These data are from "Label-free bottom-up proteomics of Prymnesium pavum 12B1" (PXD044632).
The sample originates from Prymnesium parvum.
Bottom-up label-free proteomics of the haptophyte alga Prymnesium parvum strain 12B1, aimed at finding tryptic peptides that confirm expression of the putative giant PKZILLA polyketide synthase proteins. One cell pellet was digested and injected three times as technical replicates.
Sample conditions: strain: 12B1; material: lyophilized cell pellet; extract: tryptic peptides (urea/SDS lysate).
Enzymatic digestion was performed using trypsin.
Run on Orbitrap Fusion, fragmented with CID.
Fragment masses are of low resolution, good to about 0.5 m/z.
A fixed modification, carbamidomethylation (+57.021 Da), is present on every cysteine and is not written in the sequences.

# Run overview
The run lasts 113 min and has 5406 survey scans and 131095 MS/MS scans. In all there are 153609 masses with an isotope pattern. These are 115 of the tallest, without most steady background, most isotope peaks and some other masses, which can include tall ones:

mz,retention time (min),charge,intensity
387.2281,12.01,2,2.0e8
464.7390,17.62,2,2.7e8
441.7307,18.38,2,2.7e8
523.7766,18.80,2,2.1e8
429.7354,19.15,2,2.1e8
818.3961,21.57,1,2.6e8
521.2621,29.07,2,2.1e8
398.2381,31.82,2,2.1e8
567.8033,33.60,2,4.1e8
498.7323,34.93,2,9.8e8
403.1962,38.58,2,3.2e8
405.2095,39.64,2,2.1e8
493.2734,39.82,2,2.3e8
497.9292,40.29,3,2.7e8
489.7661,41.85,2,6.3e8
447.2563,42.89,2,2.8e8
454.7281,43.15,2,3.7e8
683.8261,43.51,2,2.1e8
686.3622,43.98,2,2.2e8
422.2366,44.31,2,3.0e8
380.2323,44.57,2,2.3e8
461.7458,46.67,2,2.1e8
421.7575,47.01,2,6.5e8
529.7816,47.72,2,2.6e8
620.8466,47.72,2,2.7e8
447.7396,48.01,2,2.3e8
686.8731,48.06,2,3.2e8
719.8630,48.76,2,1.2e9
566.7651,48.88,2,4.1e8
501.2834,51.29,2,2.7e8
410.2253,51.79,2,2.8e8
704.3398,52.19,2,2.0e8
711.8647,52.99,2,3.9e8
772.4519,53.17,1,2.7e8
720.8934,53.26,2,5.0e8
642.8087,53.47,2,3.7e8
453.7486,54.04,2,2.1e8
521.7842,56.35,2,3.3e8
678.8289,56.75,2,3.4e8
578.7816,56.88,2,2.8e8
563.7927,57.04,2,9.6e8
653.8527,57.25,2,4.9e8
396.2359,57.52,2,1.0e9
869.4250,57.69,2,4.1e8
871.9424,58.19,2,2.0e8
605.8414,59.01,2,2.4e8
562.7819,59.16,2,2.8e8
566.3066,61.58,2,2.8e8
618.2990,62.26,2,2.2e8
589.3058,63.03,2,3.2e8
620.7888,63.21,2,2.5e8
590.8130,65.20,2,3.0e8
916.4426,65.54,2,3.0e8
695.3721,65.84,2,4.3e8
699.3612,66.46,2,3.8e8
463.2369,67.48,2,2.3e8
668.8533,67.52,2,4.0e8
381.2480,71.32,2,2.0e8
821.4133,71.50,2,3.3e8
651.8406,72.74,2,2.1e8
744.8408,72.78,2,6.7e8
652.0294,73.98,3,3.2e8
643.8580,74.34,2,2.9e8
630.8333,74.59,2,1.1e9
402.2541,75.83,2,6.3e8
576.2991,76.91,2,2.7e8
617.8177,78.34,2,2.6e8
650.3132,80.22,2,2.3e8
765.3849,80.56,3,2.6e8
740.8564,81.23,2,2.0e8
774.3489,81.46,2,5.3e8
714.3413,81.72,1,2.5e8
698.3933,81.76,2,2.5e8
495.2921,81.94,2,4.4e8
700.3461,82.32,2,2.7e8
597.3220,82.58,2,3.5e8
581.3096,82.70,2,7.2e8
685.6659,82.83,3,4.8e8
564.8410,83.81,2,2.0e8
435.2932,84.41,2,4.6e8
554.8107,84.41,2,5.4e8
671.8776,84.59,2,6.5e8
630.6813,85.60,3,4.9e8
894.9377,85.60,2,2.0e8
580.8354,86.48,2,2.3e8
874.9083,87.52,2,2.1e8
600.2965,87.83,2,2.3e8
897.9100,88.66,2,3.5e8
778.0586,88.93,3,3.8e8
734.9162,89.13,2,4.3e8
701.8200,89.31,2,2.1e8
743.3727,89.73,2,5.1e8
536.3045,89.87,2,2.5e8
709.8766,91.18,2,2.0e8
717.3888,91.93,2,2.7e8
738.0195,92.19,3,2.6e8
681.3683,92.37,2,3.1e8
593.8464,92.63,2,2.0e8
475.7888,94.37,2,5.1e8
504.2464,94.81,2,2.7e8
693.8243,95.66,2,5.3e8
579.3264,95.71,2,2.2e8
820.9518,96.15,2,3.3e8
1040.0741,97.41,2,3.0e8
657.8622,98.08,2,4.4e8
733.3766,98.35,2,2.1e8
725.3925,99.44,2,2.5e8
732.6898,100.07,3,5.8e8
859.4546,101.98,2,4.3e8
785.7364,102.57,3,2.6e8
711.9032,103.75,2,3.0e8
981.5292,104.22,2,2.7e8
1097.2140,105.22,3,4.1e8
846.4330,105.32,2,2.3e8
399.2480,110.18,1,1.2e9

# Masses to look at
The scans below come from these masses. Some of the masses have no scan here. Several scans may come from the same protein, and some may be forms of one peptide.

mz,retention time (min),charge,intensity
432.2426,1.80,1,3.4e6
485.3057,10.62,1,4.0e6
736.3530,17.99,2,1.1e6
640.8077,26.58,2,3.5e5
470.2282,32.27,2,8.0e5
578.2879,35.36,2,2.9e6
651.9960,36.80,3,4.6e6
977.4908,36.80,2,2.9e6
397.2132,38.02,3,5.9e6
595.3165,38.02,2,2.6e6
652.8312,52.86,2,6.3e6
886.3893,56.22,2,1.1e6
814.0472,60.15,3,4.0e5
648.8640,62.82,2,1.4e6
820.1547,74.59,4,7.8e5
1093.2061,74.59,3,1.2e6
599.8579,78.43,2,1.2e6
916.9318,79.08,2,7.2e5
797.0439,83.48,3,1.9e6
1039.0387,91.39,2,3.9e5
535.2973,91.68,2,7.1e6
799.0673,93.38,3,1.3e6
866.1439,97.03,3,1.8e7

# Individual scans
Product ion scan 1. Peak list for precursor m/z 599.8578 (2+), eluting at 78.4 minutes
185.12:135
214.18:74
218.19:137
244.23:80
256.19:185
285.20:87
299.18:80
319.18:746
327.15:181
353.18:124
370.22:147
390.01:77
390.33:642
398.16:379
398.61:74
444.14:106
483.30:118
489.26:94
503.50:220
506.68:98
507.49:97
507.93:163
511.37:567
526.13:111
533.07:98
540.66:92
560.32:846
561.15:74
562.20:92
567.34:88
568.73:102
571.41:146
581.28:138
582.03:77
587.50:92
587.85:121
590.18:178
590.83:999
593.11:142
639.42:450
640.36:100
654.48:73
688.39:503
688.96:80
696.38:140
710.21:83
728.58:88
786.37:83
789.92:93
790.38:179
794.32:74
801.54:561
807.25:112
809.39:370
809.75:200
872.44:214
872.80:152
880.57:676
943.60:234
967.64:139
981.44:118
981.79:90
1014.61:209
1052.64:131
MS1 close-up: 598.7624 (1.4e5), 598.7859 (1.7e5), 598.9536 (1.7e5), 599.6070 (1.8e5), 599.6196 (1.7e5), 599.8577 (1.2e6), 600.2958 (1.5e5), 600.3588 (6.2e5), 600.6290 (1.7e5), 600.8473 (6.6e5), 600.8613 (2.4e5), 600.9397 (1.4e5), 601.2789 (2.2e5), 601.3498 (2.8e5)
Top candidate: ALAAALQGIATAK, 99%
Protein: Polycystin cation channel PKD1/PKD2 domain-containing protein (AB1Y20_014148, A0AB34IFE0)
Fragment ions: 185.12 = b2+, 218.19 = y2+, 256.19 = b3+, 299.18 = a4+, 319.18 = y3+, 327.15 = b4+, 370.22 = a5+, 390.33 = y4+, 398.16 = b5+, 507.93 = y11++, 511.37 = b6+, 560.32 = y6+, 561.15 = y6+ 13C, 590.83 = precursor-H2O++, 639.42 = b7+, 640.36 = b7+ 13C, 688.39 = y7+, 696.38 = b8+, 801.54 = y8+, 809.39 = b9+, 872.44 = y9+, 880.57 = b10+, 943.60 = y10+, 1014.61 = y11+, 1052.64 = b12+

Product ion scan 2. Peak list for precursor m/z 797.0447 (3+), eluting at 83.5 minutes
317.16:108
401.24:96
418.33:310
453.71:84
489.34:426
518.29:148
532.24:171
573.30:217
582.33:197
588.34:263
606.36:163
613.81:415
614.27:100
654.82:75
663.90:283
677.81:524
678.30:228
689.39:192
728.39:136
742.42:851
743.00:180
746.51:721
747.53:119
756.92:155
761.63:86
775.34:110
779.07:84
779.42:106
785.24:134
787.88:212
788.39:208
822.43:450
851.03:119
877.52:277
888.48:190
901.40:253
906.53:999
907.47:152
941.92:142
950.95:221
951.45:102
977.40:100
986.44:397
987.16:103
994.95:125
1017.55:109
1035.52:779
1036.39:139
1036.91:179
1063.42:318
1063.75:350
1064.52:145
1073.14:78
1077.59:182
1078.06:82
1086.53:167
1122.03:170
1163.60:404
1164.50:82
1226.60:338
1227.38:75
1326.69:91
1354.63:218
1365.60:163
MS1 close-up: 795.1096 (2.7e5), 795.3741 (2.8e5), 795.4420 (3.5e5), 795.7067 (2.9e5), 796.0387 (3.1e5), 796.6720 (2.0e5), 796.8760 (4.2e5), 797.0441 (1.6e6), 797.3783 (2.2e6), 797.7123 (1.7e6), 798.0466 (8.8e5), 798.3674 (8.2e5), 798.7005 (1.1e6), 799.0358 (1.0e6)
Top candidate: IMRPESYWYQECGTVATVAK, 99%
Protein: Photosystem I reaction center subunit IV (AB1Y20_011473, A0AB34IG27)
Fragment ions: 317.16 = y3+, 401.24 = b3+, 418.33 = y4+, 489.34 = y5+, 518.29 = y10++, 532.24 = b8++, 582.33 = y11++, 588.34 = y6+, 613.81 = b9++, 654.82 = y12-H2O++, 663.90 = y12++, 677.81 = b10++, 689.39 = y7+, 742.42 = b11++, 746.51 = y8+, 747.53 = y8+ 13C, 756.92 = y13++, 822.43 = b12++, 851.03 = b13++, 877.52 = b7+, 888.48 = y9-H2O+, 901.40 = b14++, 906.53 = y9+, 907.47 = y9+ 13C, 941.92 = b15-H2O++, 950.95 = b15++, 986.44 = b16++, 994.95 = y17++, 1017.55 = y10-H2O+, 1035.52 = y10+, 1036.39 = y10+ 13C, 1036.91 = b17++, 1063.42 = b8+, 1073.14 = y18++, 1077.59 = b18-H2O++, 1086.53 = b18++, 1122.03 = b19++, 1163.60 = y11+, 1164.50 = y11+ 13C, 1226.60 = b9+, 1326.69 = y12+, 1354.63 = b10+

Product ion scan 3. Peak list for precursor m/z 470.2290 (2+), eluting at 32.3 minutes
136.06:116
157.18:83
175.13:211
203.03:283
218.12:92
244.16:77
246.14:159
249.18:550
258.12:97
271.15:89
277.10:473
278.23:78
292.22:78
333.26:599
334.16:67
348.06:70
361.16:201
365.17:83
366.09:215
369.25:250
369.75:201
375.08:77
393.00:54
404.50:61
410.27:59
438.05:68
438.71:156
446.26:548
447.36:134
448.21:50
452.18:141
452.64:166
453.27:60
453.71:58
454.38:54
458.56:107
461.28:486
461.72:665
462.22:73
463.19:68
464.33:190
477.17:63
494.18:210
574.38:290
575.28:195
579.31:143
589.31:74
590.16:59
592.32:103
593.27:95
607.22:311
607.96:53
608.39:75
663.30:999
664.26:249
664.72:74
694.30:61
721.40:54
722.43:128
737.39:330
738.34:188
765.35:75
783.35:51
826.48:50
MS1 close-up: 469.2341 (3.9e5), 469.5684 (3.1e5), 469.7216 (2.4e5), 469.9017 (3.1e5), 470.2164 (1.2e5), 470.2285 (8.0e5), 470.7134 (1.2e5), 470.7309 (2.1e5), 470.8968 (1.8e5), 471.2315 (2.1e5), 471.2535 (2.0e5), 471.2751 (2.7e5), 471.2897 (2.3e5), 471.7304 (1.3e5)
Top candidate: SDYQLSAR, 99%
Protein: Nudix hydrolase domain-containing protein (AB1Y20_021851, A0AB34JKK6)
Fragment ions: 136.06 = immonium Y, 157.18 = y1-H2O+, 175.13 = y1+, 203.03 = b2+, 246.14 = y2+, 333.26 = y3+, 348.06 = b3-H2O+, 366.09 = b3+, 369.25 = y6++, 446.26 = y4+, 447.36 = y4+ 13C, 461.28 = precursor-H2O++, 477.17 = b4-NH3+, 494.18 = b4+, 574.38 = y5+, 579.31 = a5+, 589.31 = b5-H2O+, 607.22 = b5+, 694.30 = b6+, 737.39 = y6+, 738.34 = y6+ 13C, 765.35 = b7+

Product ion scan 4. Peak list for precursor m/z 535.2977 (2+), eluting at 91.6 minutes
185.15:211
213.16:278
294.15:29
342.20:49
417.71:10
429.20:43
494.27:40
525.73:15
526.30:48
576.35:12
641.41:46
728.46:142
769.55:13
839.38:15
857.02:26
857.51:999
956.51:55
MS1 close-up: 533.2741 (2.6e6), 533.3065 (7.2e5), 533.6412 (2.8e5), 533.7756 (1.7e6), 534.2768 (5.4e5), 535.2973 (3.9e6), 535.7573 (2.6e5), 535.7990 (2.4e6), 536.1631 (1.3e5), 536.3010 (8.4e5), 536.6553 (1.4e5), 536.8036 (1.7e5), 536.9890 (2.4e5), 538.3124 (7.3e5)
Top candidate: IVESFSLFK, 99%
Protein: Eukaryotic translation initiation factor 4E (AB1Y20_005952, A0AB34J4E2)
Fragment ions: 185.15 = a2+, 213.16 = b2+, 294.15 = y2+, 342.20 = b3+, 429.20 = b4+, 494.27 = y4+, 526.30 = precursor-H2O++, 576.35 = b5+, 641.41 = y5+, 728.46 = y6+, 839.38 = y7-H2O+, 857.51 = y7+, 956.51 = y8+

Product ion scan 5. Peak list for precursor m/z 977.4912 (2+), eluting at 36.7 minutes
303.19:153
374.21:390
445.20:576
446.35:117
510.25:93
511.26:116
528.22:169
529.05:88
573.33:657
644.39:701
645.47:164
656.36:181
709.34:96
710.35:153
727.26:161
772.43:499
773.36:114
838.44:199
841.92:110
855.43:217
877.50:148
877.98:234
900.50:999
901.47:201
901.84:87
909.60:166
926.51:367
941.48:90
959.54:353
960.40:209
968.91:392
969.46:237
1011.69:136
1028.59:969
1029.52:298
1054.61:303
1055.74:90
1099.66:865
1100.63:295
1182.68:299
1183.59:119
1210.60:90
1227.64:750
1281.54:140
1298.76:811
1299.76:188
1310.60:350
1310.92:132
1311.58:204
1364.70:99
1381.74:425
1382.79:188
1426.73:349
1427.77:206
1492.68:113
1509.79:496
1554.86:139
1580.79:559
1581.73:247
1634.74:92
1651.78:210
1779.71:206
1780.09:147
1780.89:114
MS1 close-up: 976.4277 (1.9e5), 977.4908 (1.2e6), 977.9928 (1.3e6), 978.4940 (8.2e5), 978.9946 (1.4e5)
Top candidate: LSAQQQAQAQQQAQAAQR, 99%
Protein: RNA helicase (AB1Y20_017100, A0AB34IBQ4)
Fragment ions: 303.19 = y2+, 374.21 = y3+, 445.20 = y4+, 446.35 = y4+ 13C, 510.25 = b5-H2O+, 511.26 = b5-NH3+, 528.22 = b5+, 573.33 = y5+, 644.39 = y6+, 645.47 = y6+ 13C, 656.36 = b6+, 709.34 = b7-H2O+, 710.35 = b7-NH3+, 727.26 = b7+, 772.43 = y7+, 773.36 = y7+ 13C, 838.44 = b8-NH3+, 841.92 = y15++, 855.43 = b8+, 877.50 = y16++, 900.50 = y8+, 901.47 = y8+ 13C, 926.51 = b9+, 968.91 = precursor-H2O++, 1028.59 = y9+, 1029.52 = y9+ 13C, 1054.61 = b10+, 1055.74 = b10+ 13C, 1099.66 = y10+, 1100.63 = y10+ 13C, 1182.68 = b11+, 1183.59 = b11+ 13C, 1210.60 = y11-NH3+, 1227.64 = y11+, 1298.76 = y12+, 1299.76 = y12+ 13C, 1310.60 = b12+, 1364.70 = b13-NH3+, 1381.74 = b13+, 1382.79 = b13+ 13C, 1426.73 = y13+, 1427.77 = y13+ 13C, 1492.68 = b14-NH3+, 1509.79 = b14+, 1554.86 = y14+, 1580.79 = b15+, 1581.73 = b15+ 13C, 1634.74 = b16-NH3+, 1651.78 = b16+

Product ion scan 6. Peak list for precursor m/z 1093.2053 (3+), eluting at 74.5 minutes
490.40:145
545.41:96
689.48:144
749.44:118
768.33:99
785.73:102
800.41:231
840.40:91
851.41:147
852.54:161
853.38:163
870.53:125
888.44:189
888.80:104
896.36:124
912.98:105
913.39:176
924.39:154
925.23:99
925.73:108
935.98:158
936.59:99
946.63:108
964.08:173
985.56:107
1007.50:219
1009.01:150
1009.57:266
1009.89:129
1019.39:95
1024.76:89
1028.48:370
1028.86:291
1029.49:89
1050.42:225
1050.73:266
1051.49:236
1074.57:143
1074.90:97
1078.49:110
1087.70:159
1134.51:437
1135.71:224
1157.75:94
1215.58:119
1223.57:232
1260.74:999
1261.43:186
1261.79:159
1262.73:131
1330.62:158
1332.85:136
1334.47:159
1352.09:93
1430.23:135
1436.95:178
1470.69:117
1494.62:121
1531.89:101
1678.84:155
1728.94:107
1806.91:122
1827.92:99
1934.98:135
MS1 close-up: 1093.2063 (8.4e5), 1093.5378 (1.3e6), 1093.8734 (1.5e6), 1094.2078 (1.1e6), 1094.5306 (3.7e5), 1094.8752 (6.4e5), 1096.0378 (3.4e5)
Top candidate: QAQLAQQQQAQQQQAQQQQAQAQAQAMLR, 90%
Protein: RNA helicase (AB1Y20_017100, A0AB34IBQ4)
Fragment ions: 490.40 = y4+, 689.48 = y6+, 768.33 = b7+, 800.41 = y14++ or y7-NH3+, 840.40 = b15++, 870.53 = y8-H2O+, 888.44 = y8+, 896.36 = b8+, 964.08 = y17++, 1007.50 = b9-NH3+, 1028.48 = y18++, 1078.49 = b10-NH3+, 1087.70 = y10+, 1215.58 = y11+, 1223.57 = b11+, 1330.62 = b24++, 1430.23 = b26++, 1678.84 = b15+, 1806.91 = b16+, 1934.98 = b17+

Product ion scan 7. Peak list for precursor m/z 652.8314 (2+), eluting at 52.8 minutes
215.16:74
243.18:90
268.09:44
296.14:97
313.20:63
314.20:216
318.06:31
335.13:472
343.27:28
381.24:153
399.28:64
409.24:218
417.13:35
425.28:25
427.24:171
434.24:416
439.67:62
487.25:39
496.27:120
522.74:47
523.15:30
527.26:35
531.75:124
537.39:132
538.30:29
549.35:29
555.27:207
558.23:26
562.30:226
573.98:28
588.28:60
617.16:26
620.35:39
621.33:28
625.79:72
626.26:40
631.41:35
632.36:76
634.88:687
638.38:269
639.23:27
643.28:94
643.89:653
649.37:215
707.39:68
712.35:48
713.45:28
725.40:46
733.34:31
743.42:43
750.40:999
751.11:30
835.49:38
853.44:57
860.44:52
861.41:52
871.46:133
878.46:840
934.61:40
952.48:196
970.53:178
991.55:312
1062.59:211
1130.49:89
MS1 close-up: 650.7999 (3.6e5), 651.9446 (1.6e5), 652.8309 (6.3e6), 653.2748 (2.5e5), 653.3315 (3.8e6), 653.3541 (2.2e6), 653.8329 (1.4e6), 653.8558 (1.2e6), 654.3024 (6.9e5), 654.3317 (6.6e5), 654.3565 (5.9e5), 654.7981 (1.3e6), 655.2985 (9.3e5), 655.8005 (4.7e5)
Top candidate: ELALQTSQVCR, 99%
Protein: RNA helicase (AB1Y20_017100, A0AB34IBQ4)
Fragment ions: 215.16 = a2+, 243.18 = b2+, 296.14 = b3-H2O+, 314.20 = b3+, 318.06 = y2-NH3+, 335.13 = y2+, 399.28 = a4+, 409.24 = b4-H2O+, 417.13 = y3-NH3+, 427.24 = b4+, 434.24 = y3+, 496.27 = y8++, 531.75 = y9++, 537.39 = b5-H2O+, 555.27 = b5+, 562.30 = y4+, 631.41 = y5-H2O+, 632.36 = y5-NH3+, 638.38 = b6-H2O+, 639.23 = b6-H2O+ 13C, 643.89 = precursor-H2O++, 649.37 = y5+, 725.40 = b7-H2O+, 733.34 = y6-NH3+, 743.42 = b7+, 750.40 = y6+, 853.44 = b8-H2O+, 860.44 = y7-H2O+, 861.41 = y7-NH3+, 871.46 = b8+, 878.46 = y7+, 952.48 = b9-H2O+, 970.53 = b9+, 991.55 = y8+, 1062.59 = y9+, 1130.49 = b10+

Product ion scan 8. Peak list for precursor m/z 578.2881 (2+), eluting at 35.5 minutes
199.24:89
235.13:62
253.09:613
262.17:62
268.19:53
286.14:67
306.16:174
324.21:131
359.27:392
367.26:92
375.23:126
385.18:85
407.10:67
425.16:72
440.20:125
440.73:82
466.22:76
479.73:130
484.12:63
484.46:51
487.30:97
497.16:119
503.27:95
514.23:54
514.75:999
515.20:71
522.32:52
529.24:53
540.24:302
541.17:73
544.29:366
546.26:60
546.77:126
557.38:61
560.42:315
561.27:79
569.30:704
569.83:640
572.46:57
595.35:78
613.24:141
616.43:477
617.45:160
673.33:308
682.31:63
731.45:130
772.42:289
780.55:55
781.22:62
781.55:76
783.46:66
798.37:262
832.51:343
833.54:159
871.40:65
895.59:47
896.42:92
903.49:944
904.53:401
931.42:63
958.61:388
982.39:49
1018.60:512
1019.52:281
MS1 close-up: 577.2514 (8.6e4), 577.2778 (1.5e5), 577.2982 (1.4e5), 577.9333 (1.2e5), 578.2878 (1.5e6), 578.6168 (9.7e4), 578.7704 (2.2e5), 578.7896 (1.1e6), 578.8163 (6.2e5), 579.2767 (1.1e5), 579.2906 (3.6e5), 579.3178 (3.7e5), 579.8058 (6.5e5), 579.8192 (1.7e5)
Top candidate: HDATDLQLSR, 99%
Protein: Sodium/calcium exchanger membrane region domain-containing protein (AB1Y20_019831, A0AB34JSY1)
Fragment ions: 235.13 = b2-H2O+, 253.09 = b2+, 262.17 = y2+, 306.16 = b3-H2O+, 324.21 = b3+, 375.23 = y3+, 425.16 = b4+, 503.27 = y4+, 522.32 = b5-H2O+, 540.24 = b5+, 541.17 = b5+ 13C, 569.30 = precursor-H2O++, 616.43 = y5+, 617.45 = y5+ 13C, 731.45 = y6+, 832.51 = y7+, 833.54 = y7+ 13C, 903.49 = y8+, 904.53 = y8+ 13C, 1018.60 = y9+, 1019.52 = y9+ 13C

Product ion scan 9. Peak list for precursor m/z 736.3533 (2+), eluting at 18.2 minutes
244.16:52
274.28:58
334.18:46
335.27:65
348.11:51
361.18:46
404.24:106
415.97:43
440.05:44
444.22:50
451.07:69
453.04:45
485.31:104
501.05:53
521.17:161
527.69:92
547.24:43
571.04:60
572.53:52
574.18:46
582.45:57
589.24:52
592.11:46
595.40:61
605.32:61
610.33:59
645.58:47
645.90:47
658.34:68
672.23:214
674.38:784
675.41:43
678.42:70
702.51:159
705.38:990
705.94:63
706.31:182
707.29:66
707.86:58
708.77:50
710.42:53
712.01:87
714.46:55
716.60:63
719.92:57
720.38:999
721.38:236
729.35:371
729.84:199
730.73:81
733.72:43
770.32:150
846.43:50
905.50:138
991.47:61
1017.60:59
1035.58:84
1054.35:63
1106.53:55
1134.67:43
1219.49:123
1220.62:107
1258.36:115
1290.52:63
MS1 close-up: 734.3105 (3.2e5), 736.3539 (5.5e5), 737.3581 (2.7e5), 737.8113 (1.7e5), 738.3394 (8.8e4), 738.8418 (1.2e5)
Top candidate: unassigned

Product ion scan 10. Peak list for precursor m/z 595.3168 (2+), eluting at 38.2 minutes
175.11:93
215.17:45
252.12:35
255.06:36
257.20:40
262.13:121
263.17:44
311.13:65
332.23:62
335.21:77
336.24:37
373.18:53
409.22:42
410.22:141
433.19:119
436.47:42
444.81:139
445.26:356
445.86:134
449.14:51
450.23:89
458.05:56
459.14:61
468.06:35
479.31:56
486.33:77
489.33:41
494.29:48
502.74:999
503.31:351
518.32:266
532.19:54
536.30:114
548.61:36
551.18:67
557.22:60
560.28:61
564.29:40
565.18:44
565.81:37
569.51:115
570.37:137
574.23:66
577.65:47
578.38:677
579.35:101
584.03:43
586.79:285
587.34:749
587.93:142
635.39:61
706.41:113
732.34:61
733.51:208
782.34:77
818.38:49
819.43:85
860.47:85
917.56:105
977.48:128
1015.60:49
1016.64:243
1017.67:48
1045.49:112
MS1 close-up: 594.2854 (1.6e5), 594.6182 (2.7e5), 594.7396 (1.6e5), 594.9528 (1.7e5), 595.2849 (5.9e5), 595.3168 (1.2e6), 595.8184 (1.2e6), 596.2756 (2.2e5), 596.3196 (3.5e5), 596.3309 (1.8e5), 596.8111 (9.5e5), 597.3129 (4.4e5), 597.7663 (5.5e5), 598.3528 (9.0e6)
Top candidate: GEDRYPVVVR, 95%
Protein: Photosystem I reaction center subunit IV (AB1Y20_011473, A0AB34IG27)
Fragment ions: 175.11 = y1+, 257.20 = y2-NH3+, 373.18 = y3+, 445.26 = y7++, 458.05 = b4+, 502.74 = y8++, 569.51 = y5+, 732.34 = y6+, 1015.60 = b9+

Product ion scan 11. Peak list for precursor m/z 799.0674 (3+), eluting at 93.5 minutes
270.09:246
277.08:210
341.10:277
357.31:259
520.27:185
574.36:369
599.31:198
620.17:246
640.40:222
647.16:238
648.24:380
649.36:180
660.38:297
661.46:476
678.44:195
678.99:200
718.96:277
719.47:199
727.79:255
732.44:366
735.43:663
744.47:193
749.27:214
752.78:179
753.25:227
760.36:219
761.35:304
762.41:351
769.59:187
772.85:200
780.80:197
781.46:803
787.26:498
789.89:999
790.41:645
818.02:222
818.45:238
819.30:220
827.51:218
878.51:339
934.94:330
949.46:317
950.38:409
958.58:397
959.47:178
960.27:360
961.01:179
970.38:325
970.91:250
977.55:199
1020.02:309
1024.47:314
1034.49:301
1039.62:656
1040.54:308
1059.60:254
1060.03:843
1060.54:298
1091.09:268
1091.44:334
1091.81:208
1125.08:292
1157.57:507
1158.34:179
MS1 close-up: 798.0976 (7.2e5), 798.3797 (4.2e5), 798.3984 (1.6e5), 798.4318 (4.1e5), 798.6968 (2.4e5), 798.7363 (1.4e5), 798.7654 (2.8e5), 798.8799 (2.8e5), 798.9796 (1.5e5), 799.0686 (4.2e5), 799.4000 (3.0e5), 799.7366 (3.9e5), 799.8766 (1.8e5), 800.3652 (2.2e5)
Top candidate: TLLQALEYGRDDEETSSLVQK, 99%
Protein: Polycystin cation channel PKD1/PKD2 domain-containing protein (AB1Y20_014148, A0AB34IFE0)
Fragment ions: 574.36 = y5+, 640.40 = b6+, 661.46 = y6+, 727.79 = y19+++, 732.44 = y13++, 753.25 = b13++, 762.41 = y7+, 769.59 = b7+, 878.51 = y15++, 934.94 = y16++, 970.38 = y17++, 1034.49 = y18++, 1091.44 = y19++, 1125.08 = b20++

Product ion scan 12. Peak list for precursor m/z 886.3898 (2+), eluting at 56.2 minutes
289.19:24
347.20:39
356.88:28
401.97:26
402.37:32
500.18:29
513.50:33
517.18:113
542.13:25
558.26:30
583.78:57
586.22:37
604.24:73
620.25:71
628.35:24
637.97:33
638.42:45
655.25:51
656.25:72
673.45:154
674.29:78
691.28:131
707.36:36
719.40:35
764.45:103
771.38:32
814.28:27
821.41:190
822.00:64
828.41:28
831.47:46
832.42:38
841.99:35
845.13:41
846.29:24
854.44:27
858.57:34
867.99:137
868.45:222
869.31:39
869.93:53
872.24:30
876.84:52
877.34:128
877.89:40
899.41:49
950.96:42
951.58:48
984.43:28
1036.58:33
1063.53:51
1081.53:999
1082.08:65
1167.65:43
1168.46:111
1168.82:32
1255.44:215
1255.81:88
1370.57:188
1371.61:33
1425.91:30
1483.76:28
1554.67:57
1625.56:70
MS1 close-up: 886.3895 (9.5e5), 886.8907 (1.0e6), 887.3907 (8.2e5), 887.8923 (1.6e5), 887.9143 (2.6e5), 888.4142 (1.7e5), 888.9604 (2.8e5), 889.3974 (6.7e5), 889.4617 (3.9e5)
Top candidate: SSNIDSSPYGGSCLEAK, 99%
Protein: Polycystin cation channel PKD1/PKD2 domain-containing protein (AB1Y20_014148, A0AB34IFE0)
Fragment ions: 289.19 = b3+, 347.20 = y3+, 500.18 = b5-NH3+, 517.18 = b5+, 586.22 = b6-H2O+, 604.24 = b6+, 620.25 = y5+, 628.35 = y12++, 673.45 = b7-H2O+, 691.28 = b7+, 707.36 = y6+, 764.45 = y7+, 771.38 = b8-NH3+, 821.41 = y8+, 877.34 = precursor-H2O++, 984.43 = y9+, 1063.53 = y10-H2O+, 1081.53 = y10+, 1168.46 = y11+, 1255.44 = y12+, 1370.57 = y13+, 1371.61 = y13+ 13C, 1483.76 = y14+, 1554.67 = b15+, 1625.56 = b16+

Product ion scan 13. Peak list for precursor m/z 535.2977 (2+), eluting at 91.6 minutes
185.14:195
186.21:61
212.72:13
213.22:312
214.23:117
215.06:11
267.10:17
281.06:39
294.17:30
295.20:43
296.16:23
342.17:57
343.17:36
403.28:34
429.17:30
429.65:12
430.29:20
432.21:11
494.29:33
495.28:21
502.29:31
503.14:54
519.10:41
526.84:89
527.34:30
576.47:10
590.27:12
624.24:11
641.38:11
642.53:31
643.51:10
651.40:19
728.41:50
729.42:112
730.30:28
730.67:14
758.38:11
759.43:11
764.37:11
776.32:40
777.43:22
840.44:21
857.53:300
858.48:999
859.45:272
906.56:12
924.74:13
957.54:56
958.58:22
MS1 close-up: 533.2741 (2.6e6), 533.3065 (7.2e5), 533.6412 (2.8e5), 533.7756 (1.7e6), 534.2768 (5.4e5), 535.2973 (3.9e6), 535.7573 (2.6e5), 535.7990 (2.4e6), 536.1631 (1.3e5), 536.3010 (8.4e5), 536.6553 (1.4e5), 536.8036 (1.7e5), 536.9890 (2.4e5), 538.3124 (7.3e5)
The same precursor as scan 4 and at about the same time. The peaks in common include that scan's b2+, b3+, y2+, y4+, y6+ and y7+.
Top candidate: IVESFSLFK, 99%
Protein: Eukaryotic translation initiation factor 4E (AB1Y20_005952, A0AB34J4E2)
Fragment ions: 185.14 = a2+, 213.22 = b2+, 294.17 = y2+, 342.17 = b3+, 494.29 = y4+, 728.41 = y6+, 776.32 = b7+, 777.43 = b7+ 13C, 840.44 = y7-NH3+, 857.53 = y7+

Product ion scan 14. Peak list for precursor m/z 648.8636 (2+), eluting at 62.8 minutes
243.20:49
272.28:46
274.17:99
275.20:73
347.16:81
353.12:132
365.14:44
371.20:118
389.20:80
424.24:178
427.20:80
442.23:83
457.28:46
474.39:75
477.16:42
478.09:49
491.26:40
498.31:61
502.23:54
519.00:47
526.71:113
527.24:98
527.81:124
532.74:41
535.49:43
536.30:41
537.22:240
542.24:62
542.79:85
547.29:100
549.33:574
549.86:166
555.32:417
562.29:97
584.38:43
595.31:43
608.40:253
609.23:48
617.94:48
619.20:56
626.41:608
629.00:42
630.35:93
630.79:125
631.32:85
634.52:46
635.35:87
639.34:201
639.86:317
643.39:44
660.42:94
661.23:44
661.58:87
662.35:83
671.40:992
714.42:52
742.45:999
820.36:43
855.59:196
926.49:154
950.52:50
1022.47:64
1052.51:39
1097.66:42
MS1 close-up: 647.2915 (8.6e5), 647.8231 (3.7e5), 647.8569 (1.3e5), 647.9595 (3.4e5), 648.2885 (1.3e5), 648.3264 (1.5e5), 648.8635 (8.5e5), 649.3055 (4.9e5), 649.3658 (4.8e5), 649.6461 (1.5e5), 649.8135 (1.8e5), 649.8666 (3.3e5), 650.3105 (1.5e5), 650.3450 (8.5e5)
Top candidate: ELQALAPQVTAR, 99%
Protein: Phosphoglycerate mutase-like protein (AB1Y20_008019, A0AB34IVY0)
Fragment ions: 243.20 = b2+, 347.16 = y3+, 353.12 = b3-H2O+, 371.20 = b3+, 424.24 = b4-H2O+, 442.23 = b4+, 527.24 = a5+, 527.81 = y10++, 555.32 = b5+, 584.38 = y11++, 608.40 = b6-H2O+, 609.23 = b6-H2O+ 13C, 626.41 = b6+, 639.86 = precursor-H2O++, 671.40 = y6+, 742.45 = y7+, 855.59 = y8+, 926.49 = y9+, 950.52 = b9+

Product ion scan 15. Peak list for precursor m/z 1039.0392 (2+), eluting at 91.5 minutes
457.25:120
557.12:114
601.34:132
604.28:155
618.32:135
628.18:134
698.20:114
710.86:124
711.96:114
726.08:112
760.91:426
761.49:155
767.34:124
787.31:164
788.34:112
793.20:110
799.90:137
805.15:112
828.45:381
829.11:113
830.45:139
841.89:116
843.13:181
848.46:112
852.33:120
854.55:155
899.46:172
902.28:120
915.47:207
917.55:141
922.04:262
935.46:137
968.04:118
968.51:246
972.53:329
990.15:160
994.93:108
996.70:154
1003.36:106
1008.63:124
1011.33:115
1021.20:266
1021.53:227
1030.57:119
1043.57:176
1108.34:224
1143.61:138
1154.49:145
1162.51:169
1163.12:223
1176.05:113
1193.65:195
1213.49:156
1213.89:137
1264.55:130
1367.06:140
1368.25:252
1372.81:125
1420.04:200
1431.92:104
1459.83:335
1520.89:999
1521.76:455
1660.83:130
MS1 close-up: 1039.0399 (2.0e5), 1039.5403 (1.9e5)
Top candidate: EAQDLPPLAVAGPLSPSSAEK, 90%
Protein: Polycystin cation channel PKD1/PKD2 domain-containing protein (AB1Y20_014148, A0AB34IFE0)
Fragment ions: 601.34 = y6-NH3+, 618.32 = y6+, 760.91 = y16++, 915.47 = y9+, 917.55 = b9-H2O+, 935.46 = b9+, 972.53 = y10+, 1043.57 = y11+, 1162.51 = b12+, 1372.81 = b14+, 1459.83 = b15+, 1520.89 = y16+, 1521.76 = y16+ 13C

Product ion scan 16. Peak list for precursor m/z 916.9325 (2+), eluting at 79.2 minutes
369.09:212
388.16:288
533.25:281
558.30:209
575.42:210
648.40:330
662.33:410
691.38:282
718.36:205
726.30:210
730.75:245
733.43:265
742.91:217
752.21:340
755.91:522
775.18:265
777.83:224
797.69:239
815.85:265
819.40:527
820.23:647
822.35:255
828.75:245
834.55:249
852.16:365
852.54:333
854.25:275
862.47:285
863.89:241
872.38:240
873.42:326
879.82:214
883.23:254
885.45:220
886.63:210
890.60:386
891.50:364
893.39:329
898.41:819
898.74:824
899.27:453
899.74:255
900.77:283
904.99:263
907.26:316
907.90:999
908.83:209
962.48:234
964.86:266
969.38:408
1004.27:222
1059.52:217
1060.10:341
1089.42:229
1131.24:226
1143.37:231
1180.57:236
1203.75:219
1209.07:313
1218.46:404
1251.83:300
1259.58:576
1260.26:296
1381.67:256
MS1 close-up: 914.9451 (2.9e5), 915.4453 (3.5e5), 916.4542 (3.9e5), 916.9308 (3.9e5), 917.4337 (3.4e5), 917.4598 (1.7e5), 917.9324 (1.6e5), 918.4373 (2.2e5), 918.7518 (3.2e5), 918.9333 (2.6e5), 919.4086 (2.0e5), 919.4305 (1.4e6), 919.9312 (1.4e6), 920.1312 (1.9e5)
Top candidate: QLEDEQQQTAEWLSK, 90%
Protein: Polycystin cation channel PKD1/PKD2 domain-containing protein (AB1Y20_014148, A0AB34IFE0)
Fragment ions: 533.25 = y4+, 662.33 = y5+, 726.30 = b6-NH3+, 733.43 = y6+, 834.55 = y7+, 854.25 = b7-NH3+, 907.90 = precursor-H2O++, 962.48 = y8+, 1218.46 = y10+

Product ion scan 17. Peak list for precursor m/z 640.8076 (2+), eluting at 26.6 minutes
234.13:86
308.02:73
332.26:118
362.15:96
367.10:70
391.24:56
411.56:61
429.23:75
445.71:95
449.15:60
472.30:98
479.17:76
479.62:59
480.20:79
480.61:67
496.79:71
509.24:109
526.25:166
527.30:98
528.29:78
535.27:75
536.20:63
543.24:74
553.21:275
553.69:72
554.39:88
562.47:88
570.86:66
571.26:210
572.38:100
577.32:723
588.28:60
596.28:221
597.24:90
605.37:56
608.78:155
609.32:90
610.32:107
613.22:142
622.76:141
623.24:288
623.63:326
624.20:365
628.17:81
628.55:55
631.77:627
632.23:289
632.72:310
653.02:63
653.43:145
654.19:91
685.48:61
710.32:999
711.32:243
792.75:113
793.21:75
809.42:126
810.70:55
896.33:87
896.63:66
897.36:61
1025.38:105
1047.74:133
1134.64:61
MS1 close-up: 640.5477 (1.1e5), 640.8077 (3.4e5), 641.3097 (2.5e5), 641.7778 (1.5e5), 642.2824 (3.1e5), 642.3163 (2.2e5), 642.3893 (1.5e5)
Top candidate: GVVESVGGSM(+15.99)QSK, 99%
Protein: Uncharacterized protein (AB1Y20_021738, A0AB34JKK1)
Fragment ions: 234.13 = y2+, 362.15 = y3+, 367.10 = b4-H2O+, 472.30 = b5+, 509.24 = y4+, 543.24 = a6+, 553.21 = b6-H2O+, 571.26 = b6+, 572.38 = b6+ 13C, 596.28 = y5+, 597.24 = y5+ 13C, 610.32 = b7-H2O+, 631.77 = precursor-H2O++, 653.43 = y6+, 685.48 = b8+, 710.32 = y7+, 711.32 = y7+ 13C, 809.42 = y8+, 896.33 = y9+, 1025.38 = y10+, 1134.64 = b12+

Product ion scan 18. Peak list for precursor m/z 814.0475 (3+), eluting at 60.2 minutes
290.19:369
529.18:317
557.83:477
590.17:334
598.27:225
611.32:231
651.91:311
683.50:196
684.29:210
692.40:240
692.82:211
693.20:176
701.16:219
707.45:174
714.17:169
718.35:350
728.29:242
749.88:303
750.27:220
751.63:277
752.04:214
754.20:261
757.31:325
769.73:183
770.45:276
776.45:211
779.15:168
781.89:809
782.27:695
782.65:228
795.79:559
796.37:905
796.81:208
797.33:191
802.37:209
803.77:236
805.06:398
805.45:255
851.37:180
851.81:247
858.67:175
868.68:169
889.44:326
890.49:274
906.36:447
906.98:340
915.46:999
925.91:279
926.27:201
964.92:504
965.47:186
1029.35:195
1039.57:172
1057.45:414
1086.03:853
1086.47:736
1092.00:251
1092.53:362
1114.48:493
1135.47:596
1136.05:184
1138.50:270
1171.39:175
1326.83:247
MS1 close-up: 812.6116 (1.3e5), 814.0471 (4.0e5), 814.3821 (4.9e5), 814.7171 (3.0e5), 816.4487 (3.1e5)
Top candidate: VAVNQVQYHVGMGPAGNQANDDR, 99%
Protein: NADP-dependent oxidoreductase domain-containing protein (AB1Y20_001501, A0AB34K8J7)
Fragment ions: 290.19 = y2+, 557.83 = y11++, 590.17 = y5+, 598.27 = b11++, 611.32 = b6+, 651.91 = y13++, 683.50 = b13-H2O++, 692.40 = b13++ or y14-H2O++, 718.35 = y6+, 769.73 = y15++, 776.45 = b15++, 805.06 = b16++, 851.81 = y16++, 889.44 = y8+, 915.46 = y17++, 925.91 = b18++, 964.92 = y18++, 1029.35 = y19++, 1039.57 = b9+, 1057.45 = y10+, 1086.03 = y20++, 1114.48 = y11+, 1135.47 = y21++, 1138.50 = b10+, 1171.39 = y22++

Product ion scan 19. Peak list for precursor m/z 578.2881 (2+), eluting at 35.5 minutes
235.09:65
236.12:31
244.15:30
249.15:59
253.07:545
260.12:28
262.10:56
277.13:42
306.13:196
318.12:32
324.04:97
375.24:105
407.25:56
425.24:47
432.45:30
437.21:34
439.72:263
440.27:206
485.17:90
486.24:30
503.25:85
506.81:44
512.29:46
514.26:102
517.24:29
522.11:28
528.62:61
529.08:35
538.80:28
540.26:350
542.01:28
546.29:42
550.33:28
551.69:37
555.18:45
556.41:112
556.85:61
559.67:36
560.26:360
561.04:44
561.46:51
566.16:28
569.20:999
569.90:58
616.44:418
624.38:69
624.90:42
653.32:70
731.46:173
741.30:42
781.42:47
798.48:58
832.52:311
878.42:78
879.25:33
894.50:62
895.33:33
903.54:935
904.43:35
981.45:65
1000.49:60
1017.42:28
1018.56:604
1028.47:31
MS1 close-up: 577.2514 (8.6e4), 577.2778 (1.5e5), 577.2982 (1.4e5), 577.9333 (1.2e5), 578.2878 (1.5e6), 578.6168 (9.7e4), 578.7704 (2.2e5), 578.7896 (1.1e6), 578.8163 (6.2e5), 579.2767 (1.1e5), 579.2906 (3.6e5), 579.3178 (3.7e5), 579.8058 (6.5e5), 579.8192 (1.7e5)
The same precursor as scan 8 and at about the same time. Shared peaks include scan 8's y2+, y3+, y4+, y5+, y6+, y7+, y8+ and y9+.
Top candidate: HDATDLQLSR, 99%
Protein: Sodium/calcium exchanger membrane region domain-containing protein (AB1Y20_019831, A0AB34JSY1)
Fragment ions: 235.09 = b2-H2O+, 244.15 = y2-H2O+, 253.07 = b2+, 262.10 = y2+, 306.13 = b3-H2O+, 324.04 = b3+, 375.24 = y3+, 407.25 = b4-H2O+, 425.24 = b4+, 503.25 = y4+, 512.29 = a5+, 540.26 = b5+, 569.20 = precursor-H2O++, 616.44 = y5+, 653.32 = b6+, 731.46 = y6+, 781.42 = b7+, 832.52 = y7+, 894.50 = b8+, 895.33 = b8+ 13C, 903.54 = y8+, 904.43 = y8+ 13C, 981.45 = b9+, 1000.49 = y9-H2O+, 1018.56 = y9+

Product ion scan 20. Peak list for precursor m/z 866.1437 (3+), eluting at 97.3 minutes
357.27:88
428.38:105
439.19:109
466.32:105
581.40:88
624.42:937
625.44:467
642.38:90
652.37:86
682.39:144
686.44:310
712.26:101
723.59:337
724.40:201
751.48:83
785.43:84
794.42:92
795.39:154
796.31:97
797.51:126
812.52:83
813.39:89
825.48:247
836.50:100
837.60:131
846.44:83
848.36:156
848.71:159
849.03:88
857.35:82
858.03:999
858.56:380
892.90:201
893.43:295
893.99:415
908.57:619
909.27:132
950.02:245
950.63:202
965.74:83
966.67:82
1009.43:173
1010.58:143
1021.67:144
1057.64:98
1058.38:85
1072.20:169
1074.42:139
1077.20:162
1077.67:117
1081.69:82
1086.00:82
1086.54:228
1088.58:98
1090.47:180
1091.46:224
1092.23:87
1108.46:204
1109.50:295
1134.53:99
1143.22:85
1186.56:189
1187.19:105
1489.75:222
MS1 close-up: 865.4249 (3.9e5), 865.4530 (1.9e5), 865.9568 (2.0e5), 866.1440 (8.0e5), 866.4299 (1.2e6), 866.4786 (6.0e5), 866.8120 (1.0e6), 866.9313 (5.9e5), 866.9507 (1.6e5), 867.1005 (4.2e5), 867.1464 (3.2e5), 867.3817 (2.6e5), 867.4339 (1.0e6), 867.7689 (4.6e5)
Top candidate: unidentified

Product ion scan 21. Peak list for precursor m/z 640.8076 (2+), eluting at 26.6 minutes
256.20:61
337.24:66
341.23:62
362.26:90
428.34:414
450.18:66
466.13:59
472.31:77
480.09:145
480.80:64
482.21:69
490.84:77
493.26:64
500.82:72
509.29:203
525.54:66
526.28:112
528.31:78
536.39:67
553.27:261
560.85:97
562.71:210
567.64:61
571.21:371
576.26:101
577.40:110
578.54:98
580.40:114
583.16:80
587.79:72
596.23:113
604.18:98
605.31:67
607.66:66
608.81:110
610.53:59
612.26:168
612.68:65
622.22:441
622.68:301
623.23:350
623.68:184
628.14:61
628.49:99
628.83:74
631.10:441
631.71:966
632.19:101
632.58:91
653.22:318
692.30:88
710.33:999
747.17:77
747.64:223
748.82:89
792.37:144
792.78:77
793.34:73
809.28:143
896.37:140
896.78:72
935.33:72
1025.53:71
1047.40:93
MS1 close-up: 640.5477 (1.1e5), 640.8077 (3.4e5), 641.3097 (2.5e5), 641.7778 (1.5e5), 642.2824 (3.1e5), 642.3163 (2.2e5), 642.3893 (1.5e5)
Same precursor as scan 17 and at about the same time. The peaks in common include that scan's y3+, y4+, y5+, y6+, y7+, y8+, y9+ and y10+.
Top candidate: GVVESVGGSM(+15.99)QSK, 99%
Protein: Uncharacterized protein (AB1Y20_021738, A0AB34JKK1)
Fragment ions: 256.20 = b3+, 362.26 = y3+, 472.31 = b5+, 509.29 = y4+, 553.27 = b6-H2O+, 562.71 = y11++, 571.21 = b6+, 596.23 = y5+, 612.26 = y12++, 628.49 = b7+, 631.71 = precursor-H2O++, 653.22 = y6+, 692.30 = y7-H2O+, 710.33 = y7+, 792.37 = y8-NH3+, 809.28 = y8+, 896.37 = y9+, 1025.53 = y10+, 1047.40 = b11+

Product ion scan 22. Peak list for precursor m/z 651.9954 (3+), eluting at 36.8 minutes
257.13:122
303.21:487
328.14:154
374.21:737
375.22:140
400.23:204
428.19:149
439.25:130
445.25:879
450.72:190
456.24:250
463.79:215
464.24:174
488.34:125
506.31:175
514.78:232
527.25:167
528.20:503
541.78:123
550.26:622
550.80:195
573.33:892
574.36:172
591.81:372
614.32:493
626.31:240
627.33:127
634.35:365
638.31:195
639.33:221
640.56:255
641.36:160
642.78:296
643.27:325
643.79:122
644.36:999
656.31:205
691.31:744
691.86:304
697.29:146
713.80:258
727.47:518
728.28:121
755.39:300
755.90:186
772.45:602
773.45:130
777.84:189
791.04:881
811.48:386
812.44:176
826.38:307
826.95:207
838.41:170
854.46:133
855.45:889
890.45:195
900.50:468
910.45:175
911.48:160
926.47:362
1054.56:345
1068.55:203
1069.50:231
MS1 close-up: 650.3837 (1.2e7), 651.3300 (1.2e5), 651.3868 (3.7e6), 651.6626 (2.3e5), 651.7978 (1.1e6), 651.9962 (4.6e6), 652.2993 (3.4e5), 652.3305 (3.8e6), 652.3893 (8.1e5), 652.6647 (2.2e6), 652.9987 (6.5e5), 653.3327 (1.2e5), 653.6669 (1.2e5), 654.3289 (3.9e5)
The same neutral mass as scan 5, at another charge and at about the same time. The peaks in common include scan 5's b10+, y2+, y3+, y4+, y5+, y6+, y7+ and y8+.
Top candidate: LSAQQQAQAQQQAQAAQR, 99%
Protein: RNA helicase (AB1Y20_017100, A0AB34IBQ4)
Fragment ions: 303.21 = y2+, 374.21 = y3+, 375.22 = y3+ 13C, 400.23 = b4+, 445.25 = y4+, 450.72 = y8++, 463.79 = b9++, 514.78 = y9++, 528.20 = b10++ or b5+, 550.26 = y10++, 573.33 = y5+, 574.36 = y5+ 13C, 591.81 = b11++, 614.32 = y11++, 626.31 = y6-H2O+, 638.31 = b6-H2O+, 639.33 = b6-NH3+, 644.36 = y6+, 656.31 = b6+, 691.31 = b13++, 713.80 = y13++, 727.47 = b7+, 728.28 = b7+ 13C, 755.39 = b14++, 772.45 = y7+, 773.45 = y7+ 13C, 777.84 = y14++, 791.04 = b15++, 826.38 = b16++, 838.41 = b8-NH3+, 855.45 = b8+, 890.45 = b17++, 900.50 = y8+, 926.47 = b9+, 1054.56 = b10+

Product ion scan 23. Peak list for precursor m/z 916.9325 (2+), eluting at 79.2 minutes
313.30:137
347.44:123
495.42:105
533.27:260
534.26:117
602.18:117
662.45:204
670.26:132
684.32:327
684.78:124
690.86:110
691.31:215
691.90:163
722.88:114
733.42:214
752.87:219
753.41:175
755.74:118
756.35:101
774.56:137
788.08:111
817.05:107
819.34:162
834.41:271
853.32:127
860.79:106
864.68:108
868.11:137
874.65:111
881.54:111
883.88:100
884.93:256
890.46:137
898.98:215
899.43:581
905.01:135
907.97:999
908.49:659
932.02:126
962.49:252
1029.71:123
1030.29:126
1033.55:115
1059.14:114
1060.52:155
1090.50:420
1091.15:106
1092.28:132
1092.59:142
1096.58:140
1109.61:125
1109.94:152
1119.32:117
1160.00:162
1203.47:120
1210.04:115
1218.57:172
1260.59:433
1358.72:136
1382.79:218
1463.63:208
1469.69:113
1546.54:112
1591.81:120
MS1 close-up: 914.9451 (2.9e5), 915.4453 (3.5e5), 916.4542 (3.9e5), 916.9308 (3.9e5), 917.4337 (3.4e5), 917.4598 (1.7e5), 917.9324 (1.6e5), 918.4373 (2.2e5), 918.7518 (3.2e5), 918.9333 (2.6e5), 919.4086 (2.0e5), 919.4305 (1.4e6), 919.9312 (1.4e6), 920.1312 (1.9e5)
The same precursor as scan 16 and at about the same time. Shared peaks include scan 16's y4+, y5+, y6+, y7+, y8+ and y10+.
Top candidate: QLEDEQQQTAEWLSK, 99%
Protein: Polycystin cation channel PKD1/PKD2 domain-containing protein (AB1Y20_014148, A0AB34IFE0)
Fragment ions: 533.27 = y4+, 534.26 = y4+ 13C, 662.45 = y5+, 733.42 = y6+, 834.41 = y7+, 853.32 = b7-H2O+, 907.97 = precursor-H2O++, 962.49 = y8+, 1090.50 = y9+, 1218.57 = y10+, 1469.69 = b12-NH3+, 1591.81 = y13+

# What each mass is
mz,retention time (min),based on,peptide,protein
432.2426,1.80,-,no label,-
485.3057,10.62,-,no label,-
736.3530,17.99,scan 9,no label,-
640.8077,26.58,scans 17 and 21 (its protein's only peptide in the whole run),GVVESVGGSM(+15.99)QSK,Uncharacterized protein (A0AB34JKK1) (rests on one peptide)
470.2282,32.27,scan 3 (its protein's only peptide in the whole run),SDYQLSAR,Nudix hydrolase domain-containing protein (A0AB34JKK6) (rests on one peptide)
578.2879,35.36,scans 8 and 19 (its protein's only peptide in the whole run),HDATDLQLSR,Sodium/calcium exchanger membrane region domain-containing protein (A0AB34JSY1) (rests on one peptide)
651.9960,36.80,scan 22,LSAQQQAQAQQQAQAAQR,RNA helicase (A0AB34IBQ4)
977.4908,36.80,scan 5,LSAQQQAQAQQQAQAAQR,RNA helicase (A0AB34IBQ4)
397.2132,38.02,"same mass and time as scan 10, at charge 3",GEDRYPVVVR,Photosystem I reaction center subunit IV (A0AB34IG27)
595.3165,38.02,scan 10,GEDRYPVVVR,Photosystem I reaction center subunit IV (A0AB34IG27)
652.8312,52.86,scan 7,ELALQTSQVCR,RNA helicase (A0AB34IBQ4)
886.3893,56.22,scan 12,SSNIDSSPYGGSCLEAK,Polycystin cation channel PKD1/PKD2 domain-containing protein (A0AB34IFE0)
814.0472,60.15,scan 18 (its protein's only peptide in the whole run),VAVNQVQYHVGMGPAGNQANDDR,NADP-dependent oxidoreductase domain-containing protein (A0AB34K8J7) (rests on one peptide)
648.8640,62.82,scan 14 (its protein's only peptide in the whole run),ELQALAPQVTAR,Phosphoglycerate mutase-like protein (A0AB34IVY0) (rests on one peptide)
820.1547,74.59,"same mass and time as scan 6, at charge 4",QAQLAQQQQAQQQQAQQQQAQAQAQAMLR,RNA helicase (A0AB34IBQ4)
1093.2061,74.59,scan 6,QAQLAQQQQAQQQQAQQQQAQAQAQAMLR,RNA helicase (A0AB34IBQ4)
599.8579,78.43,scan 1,ALAAALQGIATAK,Polycystin cation channel PKD1/PKD2 domain-containing protein (A0AB34IFE0)
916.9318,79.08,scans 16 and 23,QLEDEQQQTAEWLSK,Polycystin cation channel PKD1/PKD2 domain-containing protein (A0AB34IFE0)
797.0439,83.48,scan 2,IMRPESYWYQECGTVATVAK,Photosystem I reaction center subunit IV (A0AB34IG27)
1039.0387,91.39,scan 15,EAQDLPPLAVAGPLSPSSAEK,Polycystin cation channel PKD1/PKD2 domain-containing protein (A0AB34IFE0)
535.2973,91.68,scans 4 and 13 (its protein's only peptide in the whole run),IVESFSLFK,Eukaryotic translation initiation factor 4E (A0AB34J4E2) (rests on one peptide)
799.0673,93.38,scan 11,TLLQALEYGRDDEETSSLVQK,Polycystin cation channel PKD1/PKD2 domain-containing protein (A0AB34IFE0)
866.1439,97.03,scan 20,no label,-

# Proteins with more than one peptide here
- Scans 1, 11, 12, 15, 16 and 23: 5 peptides of Polycystin cation channel PKD1/PKD2 domain-containing protein (AB1Y20_014148, A0AB34IFE0). These scans cover residues 146-162, 544-564, 595-615, 645-659 and 776-788 of its 799 residues.
- Scans 2 and 10: 2 peptides of Photosystem I reaction center subunit IV (AB1Y20_011473, A0AB34IG27). These scans cover residues 49-78 of its 106 residues.
- Scans 5, 6, 7 and 22: 3 peptides of RNA helicase (AB1Y20_017100, A0AB34IBQ4). These scans cover residues 11-28, 35-63 and 221-231 of its 517 residues.